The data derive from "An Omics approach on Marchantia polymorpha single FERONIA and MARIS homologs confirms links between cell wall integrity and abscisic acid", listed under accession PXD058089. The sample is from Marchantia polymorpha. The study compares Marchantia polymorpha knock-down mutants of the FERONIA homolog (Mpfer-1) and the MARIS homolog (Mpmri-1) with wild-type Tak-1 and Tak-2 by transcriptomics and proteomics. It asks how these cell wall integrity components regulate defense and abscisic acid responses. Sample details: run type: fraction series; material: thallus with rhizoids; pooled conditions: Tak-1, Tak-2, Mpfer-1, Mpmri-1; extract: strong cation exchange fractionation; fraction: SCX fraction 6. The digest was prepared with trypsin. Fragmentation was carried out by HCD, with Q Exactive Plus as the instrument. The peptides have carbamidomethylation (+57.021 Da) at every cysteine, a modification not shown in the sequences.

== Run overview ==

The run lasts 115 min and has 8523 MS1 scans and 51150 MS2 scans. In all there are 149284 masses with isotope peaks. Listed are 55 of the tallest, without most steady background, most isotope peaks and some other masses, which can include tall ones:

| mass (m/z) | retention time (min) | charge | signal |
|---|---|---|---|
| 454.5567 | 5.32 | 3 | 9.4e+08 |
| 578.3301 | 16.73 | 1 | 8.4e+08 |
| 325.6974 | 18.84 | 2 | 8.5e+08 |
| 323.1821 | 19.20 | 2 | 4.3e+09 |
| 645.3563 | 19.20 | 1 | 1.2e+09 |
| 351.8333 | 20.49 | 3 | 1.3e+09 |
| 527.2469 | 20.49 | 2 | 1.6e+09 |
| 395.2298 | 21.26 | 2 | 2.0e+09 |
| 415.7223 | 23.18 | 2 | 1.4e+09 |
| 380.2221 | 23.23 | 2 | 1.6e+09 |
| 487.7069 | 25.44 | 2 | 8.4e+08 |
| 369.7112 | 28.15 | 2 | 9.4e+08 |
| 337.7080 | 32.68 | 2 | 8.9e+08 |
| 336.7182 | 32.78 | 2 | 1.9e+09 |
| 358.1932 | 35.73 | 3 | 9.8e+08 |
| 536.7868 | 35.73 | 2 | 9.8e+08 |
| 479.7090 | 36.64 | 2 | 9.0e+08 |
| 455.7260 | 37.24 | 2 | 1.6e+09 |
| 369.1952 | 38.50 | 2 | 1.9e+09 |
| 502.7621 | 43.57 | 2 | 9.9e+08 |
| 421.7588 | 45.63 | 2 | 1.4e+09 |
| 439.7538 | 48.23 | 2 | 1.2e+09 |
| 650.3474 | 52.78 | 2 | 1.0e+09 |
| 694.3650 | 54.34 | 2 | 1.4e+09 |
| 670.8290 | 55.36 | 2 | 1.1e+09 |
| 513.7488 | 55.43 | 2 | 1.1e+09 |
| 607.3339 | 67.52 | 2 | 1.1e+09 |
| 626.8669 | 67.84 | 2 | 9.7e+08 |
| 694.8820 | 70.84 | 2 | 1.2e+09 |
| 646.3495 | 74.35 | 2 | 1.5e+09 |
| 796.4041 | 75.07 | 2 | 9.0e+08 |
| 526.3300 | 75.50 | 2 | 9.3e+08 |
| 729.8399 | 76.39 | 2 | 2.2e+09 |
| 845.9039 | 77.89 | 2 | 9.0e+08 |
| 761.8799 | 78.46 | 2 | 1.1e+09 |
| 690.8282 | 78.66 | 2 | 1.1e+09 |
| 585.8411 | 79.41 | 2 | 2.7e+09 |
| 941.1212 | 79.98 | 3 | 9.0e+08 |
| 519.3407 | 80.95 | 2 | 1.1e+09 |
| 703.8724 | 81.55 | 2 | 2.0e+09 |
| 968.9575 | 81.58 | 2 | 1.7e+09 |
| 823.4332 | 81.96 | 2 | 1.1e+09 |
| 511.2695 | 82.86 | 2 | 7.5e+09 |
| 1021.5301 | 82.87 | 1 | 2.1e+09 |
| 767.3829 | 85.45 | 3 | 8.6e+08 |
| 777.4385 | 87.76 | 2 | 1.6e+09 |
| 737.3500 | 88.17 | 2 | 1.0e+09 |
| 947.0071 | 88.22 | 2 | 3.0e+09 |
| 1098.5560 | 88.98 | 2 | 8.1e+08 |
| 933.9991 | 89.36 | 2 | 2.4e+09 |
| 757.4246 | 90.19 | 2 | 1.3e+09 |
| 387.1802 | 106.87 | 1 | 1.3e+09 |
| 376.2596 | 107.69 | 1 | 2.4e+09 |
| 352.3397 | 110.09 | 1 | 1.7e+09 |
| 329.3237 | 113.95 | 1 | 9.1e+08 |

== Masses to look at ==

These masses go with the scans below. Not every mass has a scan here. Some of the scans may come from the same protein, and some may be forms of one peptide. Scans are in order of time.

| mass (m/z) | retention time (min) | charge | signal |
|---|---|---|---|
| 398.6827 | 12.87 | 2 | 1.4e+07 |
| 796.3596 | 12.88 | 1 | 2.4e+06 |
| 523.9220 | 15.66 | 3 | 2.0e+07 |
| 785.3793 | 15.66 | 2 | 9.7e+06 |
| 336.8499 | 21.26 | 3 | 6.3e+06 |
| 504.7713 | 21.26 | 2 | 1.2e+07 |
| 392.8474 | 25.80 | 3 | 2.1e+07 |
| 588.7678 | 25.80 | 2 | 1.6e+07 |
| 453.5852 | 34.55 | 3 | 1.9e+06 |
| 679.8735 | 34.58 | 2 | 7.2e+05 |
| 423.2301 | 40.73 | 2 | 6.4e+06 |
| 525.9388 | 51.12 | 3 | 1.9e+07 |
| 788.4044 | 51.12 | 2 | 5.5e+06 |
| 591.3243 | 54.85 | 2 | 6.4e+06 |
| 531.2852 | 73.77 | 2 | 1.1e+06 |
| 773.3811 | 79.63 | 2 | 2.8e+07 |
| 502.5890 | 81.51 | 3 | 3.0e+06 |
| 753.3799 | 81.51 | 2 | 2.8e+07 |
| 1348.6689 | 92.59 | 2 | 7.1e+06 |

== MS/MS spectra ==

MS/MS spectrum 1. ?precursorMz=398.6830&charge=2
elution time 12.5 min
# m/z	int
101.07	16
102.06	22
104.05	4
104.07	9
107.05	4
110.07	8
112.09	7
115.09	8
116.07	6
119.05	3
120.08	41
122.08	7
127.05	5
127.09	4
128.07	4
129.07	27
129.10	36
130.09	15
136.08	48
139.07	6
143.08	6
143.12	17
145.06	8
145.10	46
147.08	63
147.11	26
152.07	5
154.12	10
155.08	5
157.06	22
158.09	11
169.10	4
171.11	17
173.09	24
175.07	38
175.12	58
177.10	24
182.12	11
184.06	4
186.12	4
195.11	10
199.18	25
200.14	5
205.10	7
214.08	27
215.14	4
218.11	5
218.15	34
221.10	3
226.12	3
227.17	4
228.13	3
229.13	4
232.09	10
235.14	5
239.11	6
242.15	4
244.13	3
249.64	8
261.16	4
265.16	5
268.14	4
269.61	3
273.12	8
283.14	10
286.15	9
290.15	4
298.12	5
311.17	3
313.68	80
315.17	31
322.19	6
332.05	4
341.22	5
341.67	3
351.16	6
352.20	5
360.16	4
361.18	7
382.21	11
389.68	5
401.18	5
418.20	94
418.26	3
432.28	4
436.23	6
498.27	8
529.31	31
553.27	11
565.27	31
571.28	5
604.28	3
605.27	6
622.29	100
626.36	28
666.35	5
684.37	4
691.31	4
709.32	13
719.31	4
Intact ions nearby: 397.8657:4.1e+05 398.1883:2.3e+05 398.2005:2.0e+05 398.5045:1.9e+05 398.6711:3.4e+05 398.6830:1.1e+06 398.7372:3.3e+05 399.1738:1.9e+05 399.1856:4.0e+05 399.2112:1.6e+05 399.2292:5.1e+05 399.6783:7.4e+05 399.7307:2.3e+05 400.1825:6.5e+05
Top hit: SSGFGADR
Match confidence: high
Next best: none found
Annotated peaks:
175.12 → y1
290.15 → y2
361.18 → y3
418.20 → y4
565.27 → y5
283.14 → y5^2
622.29 → y6
709.32 → y7
175.07 → b2
232.09 → b3
158.09 → y1-NH3
273.12 → y2-NH3
401.18 → y4-NH3
604.28 → y6-H2O
691.31 → y7-H2O
157.06 → b2-H2O
214.08 → b3-H2O
147.08 → a2
389.68 → precursor-H2O^2
112.09 → imm. R-NH3
120.08 → imm. F

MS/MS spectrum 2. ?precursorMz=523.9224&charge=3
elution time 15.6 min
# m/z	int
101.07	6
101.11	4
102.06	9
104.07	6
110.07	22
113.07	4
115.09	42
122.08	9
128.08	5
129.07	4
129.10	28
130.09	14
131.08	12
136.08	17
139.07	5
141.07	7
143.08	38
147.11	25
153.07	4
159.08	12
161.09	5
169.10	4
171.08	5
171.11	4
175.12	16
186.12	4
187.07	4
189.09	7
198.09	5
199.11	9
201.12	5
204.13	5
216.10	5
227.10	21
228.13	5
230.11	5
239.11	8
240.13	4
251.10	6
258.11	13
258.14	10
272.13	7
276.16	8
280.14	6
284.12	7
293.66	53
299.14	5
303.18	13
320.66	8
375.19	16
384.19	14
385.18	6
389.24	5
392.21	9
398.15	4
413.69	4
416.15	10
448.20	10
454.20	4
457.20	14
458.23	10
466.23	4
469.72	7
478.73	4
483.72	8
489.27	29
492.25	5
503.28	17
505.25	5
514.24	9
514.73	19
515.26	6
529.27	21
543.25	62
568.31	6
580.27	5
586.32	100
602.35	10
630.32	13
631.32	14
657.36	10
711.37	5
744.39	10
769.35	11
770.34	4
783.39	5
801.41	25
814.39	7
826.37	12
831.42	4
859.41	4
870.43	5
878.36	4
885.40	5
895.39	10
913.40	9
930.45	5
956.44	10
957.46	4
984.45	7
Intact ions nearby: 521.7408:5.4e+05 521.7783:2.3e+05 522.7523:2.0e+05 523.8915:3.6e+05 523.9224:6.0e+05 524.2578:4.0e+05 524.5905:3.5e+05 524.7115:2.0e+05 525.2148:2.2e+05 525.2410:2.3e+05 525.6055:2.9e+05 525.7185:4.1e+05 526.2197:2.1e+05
Top hit: EREQPEGSAPPSTGK
Match confidence: high
Next best: none found
Annotated peaks:
147.11 → y1
204.13 → y2
392.21 → y4
489.27 → y5
586.32 → y6
293.66 → y6^2
657.36 → y7
744.39 → y8
801.41 → y9
930.45 → y10
543.25 → b4
272.13 → b4^2
320.66 → b5^2
769.35 → b6
385.18 → b6^2
826.37 → b7
413.69 → b7^2
913.40 → b8
457.20 → b8^2
984.45 → b9
129.10 → y1-H2O
130.09 → y1-NH3
186.12 → y2-H2O
375.19 → y4-NH3
568.31 → y6-H2O
505.25 → y11-H2O^2
895.39 → b8-H2O
448.20 → b8-H2O^2
483.72 → b9-H2O^2
102.06 → a1
515.26 → a4
956.44 → a9
131.08 → int. SA-CO
141.07 → int. SA-H2O
159.08 → int. SA
161.09 → int. ST-CO
169.10 → int. AP
171.08 → int. ST-H2O
187.07 → int. EG
189.09 → int. ST
198.09 → int. GSA-H2O
199.11 → int. PE-CO
216.10 → int. GSA
227.10 → int. PE
230.11 → int. EQ-CO
258.11 → int. EQ
284.12 → int. PEG
101.07 → imm. Q
101.11 → imm. K

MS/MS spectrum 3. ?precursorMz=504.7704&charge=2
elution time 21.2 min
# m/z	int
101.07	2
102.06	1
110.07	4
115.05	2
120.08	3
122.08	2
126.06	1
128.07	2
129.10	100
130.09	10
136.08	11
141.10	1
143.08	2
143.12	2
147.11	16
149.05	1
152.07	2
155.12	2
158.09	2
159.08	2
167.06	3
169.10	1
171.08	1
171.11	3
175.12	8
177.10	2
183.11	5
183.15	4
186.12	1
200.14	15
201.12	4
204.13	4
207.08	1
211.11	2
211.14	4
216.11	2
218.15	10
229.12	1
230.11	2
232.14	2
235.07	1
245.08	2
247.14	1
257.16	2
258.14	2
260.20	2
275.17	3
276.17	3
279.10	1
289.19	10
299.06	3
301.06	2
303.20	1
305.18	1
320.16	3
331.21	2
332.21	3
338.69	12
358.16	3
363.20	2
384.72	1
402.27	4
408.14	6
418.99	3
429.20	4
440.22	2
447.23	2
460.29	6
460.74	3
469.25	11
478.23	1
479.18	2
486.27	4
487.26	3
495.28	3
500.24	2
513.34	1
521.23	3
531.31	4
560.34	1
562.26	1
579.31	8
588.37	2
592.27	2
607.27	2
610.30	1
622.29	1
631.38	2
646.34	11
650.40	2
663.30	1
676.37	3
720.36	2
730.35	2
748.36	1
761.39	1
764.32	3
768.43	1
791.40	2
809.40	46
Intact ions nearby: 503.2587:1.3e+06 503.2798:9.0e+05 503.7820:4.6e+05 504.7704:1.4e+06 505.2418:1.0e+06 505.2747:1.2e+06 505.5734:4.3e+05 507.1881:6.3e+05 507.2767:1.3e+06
Top hit: AKYDEIAAK
Match confidence: high
Next best: none found
Annotated peaks:
147.11 → y1
218.15 → y2
289.19 → y3
402.27 → y4
531.31 → y5
646.34 → y6
809.40 → y7
469.25 → y8^2
200.14 → b2
363.20 → b3
478.23 → b4
607.27 → b5
720.36 → b6
791.40 → b7
129.10 → y1-H2O
130.09 → y1-NH3
201.12 → y2-NH3
460.74 → y8-NH3^2
183.11 → b2-NH3
358.16 → int. DEI
408.14 → int. YDE
429.20 → int. DEIA
521.23 → int. YDEI
102.06 → imm. E
136.08 → imm. Y

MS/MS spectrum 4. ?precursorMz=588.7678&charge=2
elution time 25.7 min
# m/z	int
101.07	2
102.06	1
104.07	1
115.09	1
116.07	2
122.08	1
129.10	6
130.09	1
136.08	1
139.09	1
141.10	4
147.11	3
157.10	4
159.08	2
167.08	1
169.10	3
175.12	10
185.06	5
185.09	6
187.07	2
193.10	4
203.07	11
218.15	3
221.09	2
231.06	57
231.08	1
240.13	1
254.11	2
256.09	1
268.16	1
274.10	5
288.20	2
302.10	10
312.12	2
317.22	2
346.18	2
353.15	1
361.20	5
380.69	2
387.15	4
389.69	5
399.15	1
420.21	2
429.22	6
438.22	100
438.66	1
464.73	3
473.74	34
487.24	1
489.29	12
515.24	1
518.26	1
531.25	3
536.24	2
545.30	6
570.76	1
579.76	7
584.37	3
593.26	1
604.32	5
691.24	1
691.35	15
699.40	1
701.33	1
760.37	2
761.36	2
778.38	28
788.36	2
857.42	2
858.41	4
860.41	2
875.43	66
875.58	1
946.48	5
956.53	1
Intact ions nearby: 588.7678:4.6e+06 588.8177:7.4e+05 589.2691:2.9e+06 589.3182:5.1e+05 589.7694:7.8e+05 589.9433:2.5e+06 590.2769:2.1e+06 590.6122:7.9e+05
Top hit: DDAPSSDKWR
Match confidence: high
Next best: none found
Annotated peaks:
175.12 → y1
361.20 → y2
489.29 → y3
604.32 → y4
691.35 → y5
346.18 → y5^2
778.38 → y6
389.69 → y6^2
875.43 → y7
438.22 → y7^2
946.48 → y8
473.74 → y8^2
531.25 → y9^2
231.06 → b2
302.10 → b3
399.15 → b4
760.37 → y6-H2O
761.36 → y6-NH3
380.69 → y6-H2O^2
857.42 → y7-H2O
858.41 → y7-NH3
429.22 → y7-H2O^2
464.73 → y8-H2O^2
203.07 → a2
274.10 → a3
579.76 → precursor-H2O^2
141.10 → int. AP-CO
157.10 → int. PS-CO
159.08 → int. DA-CO
167.08 → int. PS-H2O
169.10 → int. AP
185.09 → int. PS
187.07 → int. DA
387.15 → int. PSSD
515.24 → int. PSSDK
701.33 → int. PSSDKW

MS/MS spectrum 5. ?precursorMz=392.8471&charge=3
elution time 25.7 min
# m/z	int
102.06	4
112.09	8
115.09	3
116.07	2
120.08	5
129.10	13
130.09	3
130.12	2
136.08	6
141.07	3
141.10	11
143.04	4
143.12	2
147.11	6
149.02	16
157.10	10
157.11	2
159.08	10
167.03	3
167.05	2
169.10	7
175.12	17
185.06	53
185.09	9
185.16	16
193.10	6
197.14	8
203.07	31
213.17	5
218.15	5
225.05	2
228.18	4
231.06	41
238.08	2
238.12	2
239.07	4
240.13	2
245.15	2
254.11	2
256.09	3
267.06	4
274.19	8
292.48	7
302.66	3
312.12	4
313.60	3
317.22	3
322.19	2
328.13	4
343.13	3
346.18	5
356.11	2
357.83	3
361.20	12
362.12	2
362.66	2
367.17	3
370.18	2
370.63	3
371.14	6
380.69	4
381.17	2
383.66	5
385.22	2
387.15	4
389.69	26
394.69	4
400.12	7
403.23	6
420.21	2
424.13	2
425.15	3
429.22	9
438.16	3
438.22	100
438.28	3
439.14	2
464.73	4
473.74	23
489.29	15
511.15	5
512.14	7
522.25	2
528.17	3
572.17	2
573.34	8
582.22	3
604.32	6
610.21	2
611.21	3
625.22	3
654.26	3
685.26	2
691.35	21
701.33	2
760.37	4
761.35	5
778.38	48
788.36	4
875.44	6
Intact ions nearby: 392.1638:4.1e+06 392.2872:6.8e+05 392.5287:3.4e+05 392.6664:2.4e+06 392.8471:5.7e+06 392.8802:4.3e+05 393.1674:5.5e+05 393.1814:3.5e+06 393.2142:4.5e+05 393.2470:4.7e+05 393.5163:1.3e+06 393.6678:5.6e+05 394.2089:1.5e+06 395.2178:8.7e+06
Same neutral mass as scan 4, in a different charge state and at about the same time. Shared peaks include that scan's y4, y5, y5^2, y6, y6^2, y7, y7^2 and y8^2.
Top hit: DDAPSSDKWR
Match confidence: high
Next best: none found
Annotated peaks:
175.12 → y1
361.20 → y2
489.29 → y3
245.15 → y3^2
604.32 → y4
302.66 → y4^2
691.35 → y5
346.18 → y5^2
778.38 → y6
389.69 → y6^2
875.44 → y7
438.22 → y7^2
292.48 → y7^3
473.74 → y8^2
231.06 → b2
157.11 → y1-H2O
760.37 → y6-H2O
761.35 → y6-NH3
380.69 → y6-H2O^2
429.22 → y7-H2O^2
464.73 → y8-H2O^2
522.25 → y9-H2O^2
203.07 → a2
141.10 → int. AP-CO
157.10 → int. PS-CO
169.10 → int. AP
185.09 → int. PS
387.15 → int. PSSD
112.09 → imm. R-NH3

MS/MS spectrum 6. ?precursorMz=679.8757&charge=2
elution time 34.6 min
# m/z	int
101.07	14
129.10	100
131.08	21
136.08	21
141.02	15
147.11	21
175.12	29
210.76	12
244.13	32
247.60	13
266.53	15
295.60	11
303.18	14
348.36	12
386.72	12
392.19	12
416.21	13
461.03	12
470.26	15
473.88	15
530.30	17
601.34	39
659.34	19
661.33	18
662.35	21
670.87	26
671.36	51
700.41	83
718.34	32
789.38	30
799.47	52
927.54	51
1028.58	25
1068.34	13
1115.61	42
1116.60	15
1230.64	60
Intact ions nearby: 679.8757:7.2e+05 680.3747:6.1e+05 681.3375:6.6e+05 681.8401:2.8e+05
Top hit: KDSTQVVANLQR
Match confidence: high
Next best: none found
Annotated peaks:
175.12 → y1
303.18 → y2
530.30 → y4
601.34 → y5
700.41 → y6
799.47 → y7
927.54 → y8
1028.58 → y9
1115.61 → y10
1230.64 → y11
244.13 → b2
659.34 → b6
670.87 → precursor-H2O^2
671.36 → precursor-NH3^2
416.21 → int. STQV
101.07 → imm. Q

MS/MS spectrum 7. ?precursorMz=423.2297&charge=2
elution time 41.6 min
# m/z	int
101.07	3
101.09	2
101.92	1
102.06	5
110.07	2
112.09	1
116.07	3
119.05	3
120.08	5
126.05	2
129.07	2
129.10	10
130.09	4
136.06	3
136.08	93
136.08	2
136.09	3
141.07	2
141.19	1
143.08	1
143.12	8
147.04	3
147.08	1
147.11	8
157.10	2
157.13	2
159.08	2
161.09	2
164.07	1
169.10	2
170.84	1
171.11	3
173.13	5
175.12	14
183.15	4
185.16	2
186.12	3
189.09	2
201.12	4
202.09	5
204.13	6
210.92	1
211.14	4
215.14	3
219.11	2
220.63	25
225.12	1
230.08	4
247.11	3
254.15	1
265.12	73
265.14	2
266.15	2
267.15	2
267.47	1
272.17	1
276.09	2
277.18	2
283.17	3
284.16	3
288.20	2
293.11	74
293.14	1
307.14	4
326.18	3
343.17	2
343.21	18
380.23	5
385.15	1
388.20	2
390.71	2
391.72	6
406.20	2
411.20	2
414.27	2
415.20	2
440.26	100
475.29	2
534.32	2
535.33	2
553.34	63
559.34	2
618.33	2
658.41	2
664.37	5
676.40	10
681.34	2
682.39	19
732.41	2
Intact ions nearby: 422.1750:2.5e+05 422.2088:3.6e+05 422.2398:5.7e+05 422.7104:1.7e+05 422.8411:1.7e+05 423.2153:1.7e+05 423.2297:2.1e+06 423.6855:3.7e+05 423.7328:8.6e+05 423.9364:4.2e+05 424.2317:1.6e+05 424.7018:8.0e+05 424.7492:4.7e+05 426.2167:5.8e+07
Top hit: YELPPAR
Match confidence: high
Next best: none found
Annotated peaks:
175.12 → y1
343.21 → y3
440.26 → y4
220.63 → y4^2
553.34 → y5
277.18 → y5^2
682.39 → y6
293.11 → b2
406.20 → b3
326.18 → y3-NH3
664.37 → y6-H2O
265.12 → a2
169.10 → int. PA
183.15 → int. LP-CO
211.14 → int. LP
102.06 → imm. E
112.09 → imm. R-NH3
136.08 → imm. Y

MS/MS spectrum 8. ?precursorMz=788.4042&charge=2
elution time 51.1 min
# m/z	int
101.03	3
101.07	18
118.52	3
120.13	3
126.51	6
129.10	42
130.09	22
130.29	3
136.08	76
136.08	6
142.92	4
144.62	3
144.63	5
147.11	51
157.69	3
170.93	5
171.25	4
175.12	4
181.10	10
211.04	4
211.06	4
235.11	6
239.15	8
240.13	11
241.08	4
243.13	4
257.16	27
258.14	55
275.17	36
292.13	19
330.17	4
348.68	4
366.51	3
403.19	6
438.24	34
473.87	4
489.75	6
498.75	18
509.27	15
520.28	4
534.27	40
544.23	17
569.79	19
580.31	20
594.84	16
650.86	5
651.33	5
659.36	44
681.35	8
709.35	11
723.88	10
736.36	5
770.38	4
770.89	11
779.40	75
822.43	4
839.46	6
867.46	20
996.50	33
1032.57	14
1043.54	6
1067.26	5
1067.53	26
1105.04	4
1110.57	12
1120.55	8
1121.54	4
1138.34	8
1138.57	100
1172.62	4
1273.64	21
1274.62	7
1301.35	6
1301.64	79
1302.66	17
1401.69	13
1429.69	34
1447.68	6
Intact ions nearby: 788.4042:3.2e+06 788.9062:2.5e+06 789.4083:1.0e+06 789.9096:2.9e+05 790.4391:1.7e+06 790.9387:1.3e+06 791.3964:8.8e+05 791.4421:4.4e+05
Top hit: EEERPLIEAAYQK
Match confidence: high
Next best: none found
Annotated peaks:
147.11 → y1
275.17 → y2
438.24 → y3
509.27 → y4
580.31 → y5
709.35 → y6
822.43 → y7
1032.57 → y9
594.84 → y10^2
659.36 → y11^2
723.88 → y12^2
544.23 → b4
867.46 → b7
996.50 → b8
498.75 → b8^2
1067.53 → b9
534.27 → b9^2
1138.57 → b10
569.79 → b10^2
1301.64 → b11
1429.69 → b12
129.10 → y1-H2O
130.09 → y1-NH3
257.16 → y2-H2O
258.14 → y2-NH3
241.08 → b2-H2O
736.36 → b6-H2O
489.75 → b8-H2O^2
1120.55 → b10-H2O
1121.54 → b10-NH3
839.46 → a7
1273.64 → a11
1401.69 → a12
779.40 → precursor-H2O^2
235.11 → int. AY
243.13 → int. IE
292.13 → int. YQ
101.07 → imm. Q
136.08 → imm. Y

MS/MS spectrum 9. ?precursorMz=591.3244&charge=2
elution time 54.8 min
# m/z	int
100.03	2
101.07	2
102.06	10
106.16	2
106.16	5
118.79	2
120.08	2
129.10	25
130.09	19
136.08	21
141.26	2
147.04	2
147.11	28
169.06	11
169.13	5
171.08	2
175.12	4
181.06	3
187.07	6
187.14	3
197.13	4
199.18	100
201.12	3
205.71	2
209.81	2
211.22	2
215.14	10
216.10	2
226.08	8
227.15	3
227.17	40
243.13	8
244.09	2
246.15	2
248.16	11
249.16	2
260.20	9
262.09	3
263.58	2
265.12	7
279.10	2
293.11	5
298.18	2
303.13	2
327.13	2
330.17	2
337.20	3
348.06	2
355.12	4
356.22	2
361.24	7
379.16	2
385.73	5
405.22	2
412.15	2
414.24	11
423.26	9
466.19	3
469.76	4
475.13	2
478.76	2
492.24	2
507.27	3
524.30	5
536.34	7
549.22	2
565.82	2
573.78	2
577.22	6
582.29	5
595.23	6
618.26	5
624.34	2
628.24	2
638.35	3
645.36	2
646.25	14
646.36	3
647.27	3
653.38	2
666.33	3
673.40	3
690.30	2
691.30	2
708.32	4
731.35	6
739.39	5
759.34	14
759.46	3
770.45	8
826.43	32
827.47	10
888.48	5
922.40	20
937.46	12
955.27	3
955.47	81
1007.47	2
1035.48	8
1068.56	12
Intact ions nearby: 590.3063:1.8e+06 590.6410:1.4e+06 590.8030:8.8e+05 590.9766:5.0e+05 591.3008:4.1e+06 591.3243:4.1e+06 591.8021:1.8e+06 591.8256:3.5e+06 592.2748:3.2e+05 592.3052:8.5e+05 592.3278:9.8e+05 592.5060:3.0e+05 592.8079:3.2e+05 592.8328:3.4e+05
Top hit: LLESTNYITK
Match confidence: high
Next best: none found
Annotated peaks:
147.11 → y1
248.16 → y2
361.24 → y3
524.30 → y4
638.35 → y5
739.39 → y6
826.43 → y7
955.47 → y8
1068.56 → y9
227.17 → b2
356.22 → b3
129.10 → y1-H2O
130.09 → y1-NH3
937.46 → y8-H2O
199.18 → a2
187.14 → int. IT-CO
197.13 → int. IT-H2O
215.14 → int. IT
216.10 → int. TN
243.13 → int. LE
303.13 → int. STN
330.17 → int. LES
379.16 → int. TNY
466.19 → int. STNY
102.06 → imm. E
136.08 → imm. Y

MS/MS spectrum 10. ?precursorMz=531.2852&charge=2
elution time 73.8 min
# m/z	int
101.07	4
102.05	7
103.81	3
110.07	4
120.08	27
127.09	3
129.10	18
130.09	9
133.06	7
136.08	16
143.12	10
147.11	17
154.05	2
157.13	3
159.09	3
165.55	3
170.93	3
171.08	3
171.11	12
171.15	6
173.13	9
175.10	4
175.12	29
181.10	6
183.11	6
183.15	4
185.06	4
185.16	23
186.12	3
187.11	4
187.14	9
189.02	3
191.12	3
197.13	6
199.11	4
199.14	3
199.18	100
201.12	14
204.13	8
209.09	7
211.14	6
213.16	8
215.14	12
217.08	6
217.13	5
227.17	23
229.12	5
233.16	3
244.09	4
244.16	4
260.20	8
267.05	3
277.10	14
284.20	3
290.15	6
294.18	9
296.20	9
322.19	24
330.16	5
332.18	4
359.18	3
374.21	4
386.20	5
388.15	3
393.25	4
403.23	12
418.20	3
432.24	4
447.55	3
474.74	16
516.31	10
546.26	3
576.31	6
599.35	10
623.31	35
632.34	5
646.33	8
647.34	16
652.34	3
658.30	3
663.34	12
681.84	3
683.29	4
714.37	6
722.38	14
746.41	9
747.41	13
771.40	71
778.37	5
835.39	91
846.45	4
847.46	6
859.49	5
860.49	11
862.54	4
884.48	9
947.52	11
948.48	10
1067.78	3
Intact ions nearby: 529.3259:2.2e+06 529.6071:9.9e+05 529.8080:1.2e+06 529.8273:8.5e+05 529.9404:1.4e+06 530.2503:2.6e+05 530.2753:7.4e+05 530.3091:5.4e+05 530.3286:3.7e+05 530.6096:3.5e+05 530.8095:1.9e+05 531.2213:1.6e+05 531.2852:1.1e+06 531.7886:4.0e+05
Top hit: LLGDM(ox)LLDR
Match confidence: high
Next best: none found
Annotated peaks:
175.12 → y1
290.15 → y2
403.23 → y3
516.31 → y4
663.34 → y5
332.18 → y5^2
778.37 → y6
835.39 → y7
418.20 → y7^2
948.48 → y8
474.74 → y8^2
227.17 → b2
284.20 → b3
546.26 → b5
386.20 → y3-NH3
599.35 → y5-CH4SO
714.37 → y6-CH4SO
771.40 → y7-CH4SO
884.48 → y8-CH4SO
199.18 → a2
374.21 → int. M(ox)LL

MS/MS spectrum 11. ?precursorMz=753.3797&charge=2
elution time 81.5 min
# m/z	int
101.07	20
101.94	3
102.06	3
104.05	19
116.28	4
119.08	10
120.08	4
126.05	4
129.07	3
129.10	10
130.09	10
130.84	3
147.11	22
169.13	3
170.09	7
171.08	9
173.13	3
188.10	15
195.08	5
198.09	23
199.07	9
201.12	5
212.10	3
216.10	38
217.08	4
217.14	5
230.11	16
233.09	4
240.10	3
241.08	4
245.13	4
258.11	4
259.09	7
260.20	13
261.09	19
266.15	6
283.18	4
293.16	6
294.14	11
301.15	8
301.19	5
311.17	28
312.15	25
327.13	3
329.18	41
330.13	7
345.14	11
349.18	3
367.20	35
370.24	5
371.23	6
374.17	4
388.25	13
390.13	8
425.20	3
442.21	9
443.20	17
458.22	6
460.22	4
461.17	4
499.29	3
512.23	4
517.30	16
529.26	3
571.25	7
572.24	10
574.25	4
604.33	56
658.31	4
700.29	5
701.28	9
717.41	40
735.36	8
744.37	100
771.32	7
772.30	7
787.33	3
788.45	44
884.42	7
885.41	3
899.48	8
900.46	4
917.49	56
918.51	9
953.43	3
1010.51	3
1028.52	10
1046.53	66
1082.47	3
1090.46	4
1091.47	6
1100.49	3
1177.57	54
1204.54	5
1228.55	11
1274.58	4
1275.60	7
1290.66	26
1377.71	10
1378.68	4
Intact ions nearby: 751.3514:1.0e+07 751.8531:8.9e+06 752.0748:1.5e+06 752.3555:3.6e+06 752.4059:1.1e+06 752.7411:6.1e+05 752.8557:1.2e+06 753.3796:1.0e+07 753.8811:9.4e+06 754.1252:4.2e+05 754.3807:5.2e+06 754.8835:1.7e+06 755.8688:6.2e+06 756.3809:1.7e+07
Top hit: QSLMEEALSEQIK
Match confidence: high
Next best: none found
Annotated peaks:
147.11 → y1
260.20 → y2
388.25 → y3
517.30 → y4
604.33 → y5
717.41 → y6
788.45 → y7
917.49 → y8
1046.53 → y9
1177.57 → y10
1290.66 → y11
216.10 → b2
329.18 → b3
460.22 → b4
129.10 → y1-H2O
130.09 → y1-NH3
370.24 → y3-H2O
371.23 → y3-NH3
499.29 → y4-H2O
899.48 → y8-H2O
900.46 → y8-NH3
1028.52 → y9-H2O
198.09 → b2-H2O
199.07 → b2-NH3
311.17 → b3-H2O
312.15 → b3-NH3
442.21 → b4-H2O
443.20 → b4-NH3
571.25 → b5-H2O
572.24 → b5-NH3
700.29 → b6-H2O
701.28 → b6-NH3
884.42 → b8-H2O
885.41 → b8-NH3
1100.49 → b10-H2O
1228.55 → b11-H2O
101.07 → a1
188.10 → a2
301.19 → a3
744.37 → precursor-H2O^2
173.13 → int. SL-CO
201.12 → int. SL
217.08 → int. SE
217.14 → int. LM-CO
230.11 → int. EQ-CO
233.09 → int. ME-CO
240.10 → int. EQ-H2O
241.08 → int. EE-H2O
245.13 → int. LM
258.11 → int. EQ
259.09 → int. EE
261.09 → int. ME
327.13 → int. SEQ-H2O
330.13 → int. EEA
345.14 → int. SEQ
374.17 → int. LME
390.13 → int. MEE
458.22 → int. LSEQ
461.17 → int. MEEA
102.06 → imm. E
104.05 → imm. M

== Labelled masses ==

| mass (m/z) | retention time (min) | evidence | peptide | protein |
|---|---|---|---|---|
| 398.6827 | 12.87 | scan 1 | SSGFGADR | Eukaryotic translation initiation factor 3 subunit A (A0AAF6B5K3) |
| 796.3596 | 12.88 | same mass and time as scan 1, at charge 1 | SSGFGADR | Eukaryotic translation initiation factor 3 subunit A (A0AAF6B5K3) |
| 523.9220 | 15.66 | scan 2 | EREQPEGSAPPSTGK | Eukaryotic translation initiation factor 3 subunit A (A0AAF6B5K3) |
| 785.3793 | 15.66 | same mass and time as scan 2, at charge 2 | EREQPEGSAPPSTGK | Eukaryotic translation initiation factor 3 subunit A (A0AAF6B5K3) |
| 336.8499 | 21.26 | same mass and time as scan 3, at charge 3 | AKYDEIAAK | Eukaryotic translation initiation factor 3 subunit A (A0AAF6B5K3) |
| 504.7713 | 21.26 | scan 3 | AKYDEIAAK | Eukaryotic translation initiation factor 3 subunit A (A0AAF6B5K3) |
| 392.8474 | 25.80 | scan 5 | DDAPSSDKWR | Eukaryotic translation initiation factor 3 subunit A (A0AAF6B5K3) |
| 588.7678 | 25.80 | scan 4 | DDAPSSDKWR | Eukaryotic translation initiation factor 3 subunit A (A0AAF6B5K3) |
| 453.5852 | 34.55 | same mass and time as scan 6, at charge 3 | KDSTQVVANLQR | Mo25-like protein (A0AAF6BUS1) |
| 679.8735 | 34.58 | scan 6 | KDSTQVVANLQR | Mo25-like protein (A0AAF6BUS1) |
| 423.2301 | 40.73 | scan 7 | YELPPAR | Eukaryotic translation initiation factor 3 subunit A (A0AAF6B5K3) |
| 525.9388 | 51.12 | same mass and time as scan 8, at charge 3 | EEERPLIEAAYQK | Eukaryotic translation initiation factor 3 subunit A (A0AAF6B5K3) |
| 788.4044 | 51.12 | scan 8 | EEERPLIEAAYQK | Eukaryotic translation initiation factor 3 subunit A (A0AAF6B5K3) |
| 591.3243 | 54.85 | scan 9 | LLESTNYITK | Mo25-like protein (A0AAF6BUS1) |
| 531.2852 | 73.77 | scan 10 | LLGDM(ox)LLDR | Mo25-like protein (A0AAF6BUS1) |
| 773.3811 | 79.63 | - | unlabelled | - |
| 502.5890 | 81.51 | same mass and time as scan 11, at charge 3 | QSLMEEALSEQIK | Eukaryotic translation initiation factor 3 subunit A (A0AAF6B5K3) |
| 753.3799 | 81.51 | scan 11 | QSLMEEALSEQIK | Eukaryotic translation initiation factor 3 subunit A (A0AAF6B5K3) |
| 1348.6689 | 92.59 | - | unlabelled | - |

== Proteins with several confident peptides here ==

- Scans 1, 2, 3, 4, 5, 7, 8 and 11: 7 peptides of Eukaryotic translation initiation factor 3 subunit A (Mp_4g02610, A0AAF6B5K3). These scans cover residues 663-675, 700-712, 834-842, 944-958, 969-975, 1042-1049 and 1067-1076 of its 1094 residues.
- Scans 6, 9 and 10: 3 peptides of Mo25-like protein (Mp_7g00510, A0AAF6BUS1). These scans cover residues 102-113, 224-233 and 239-247 of its 348 residues.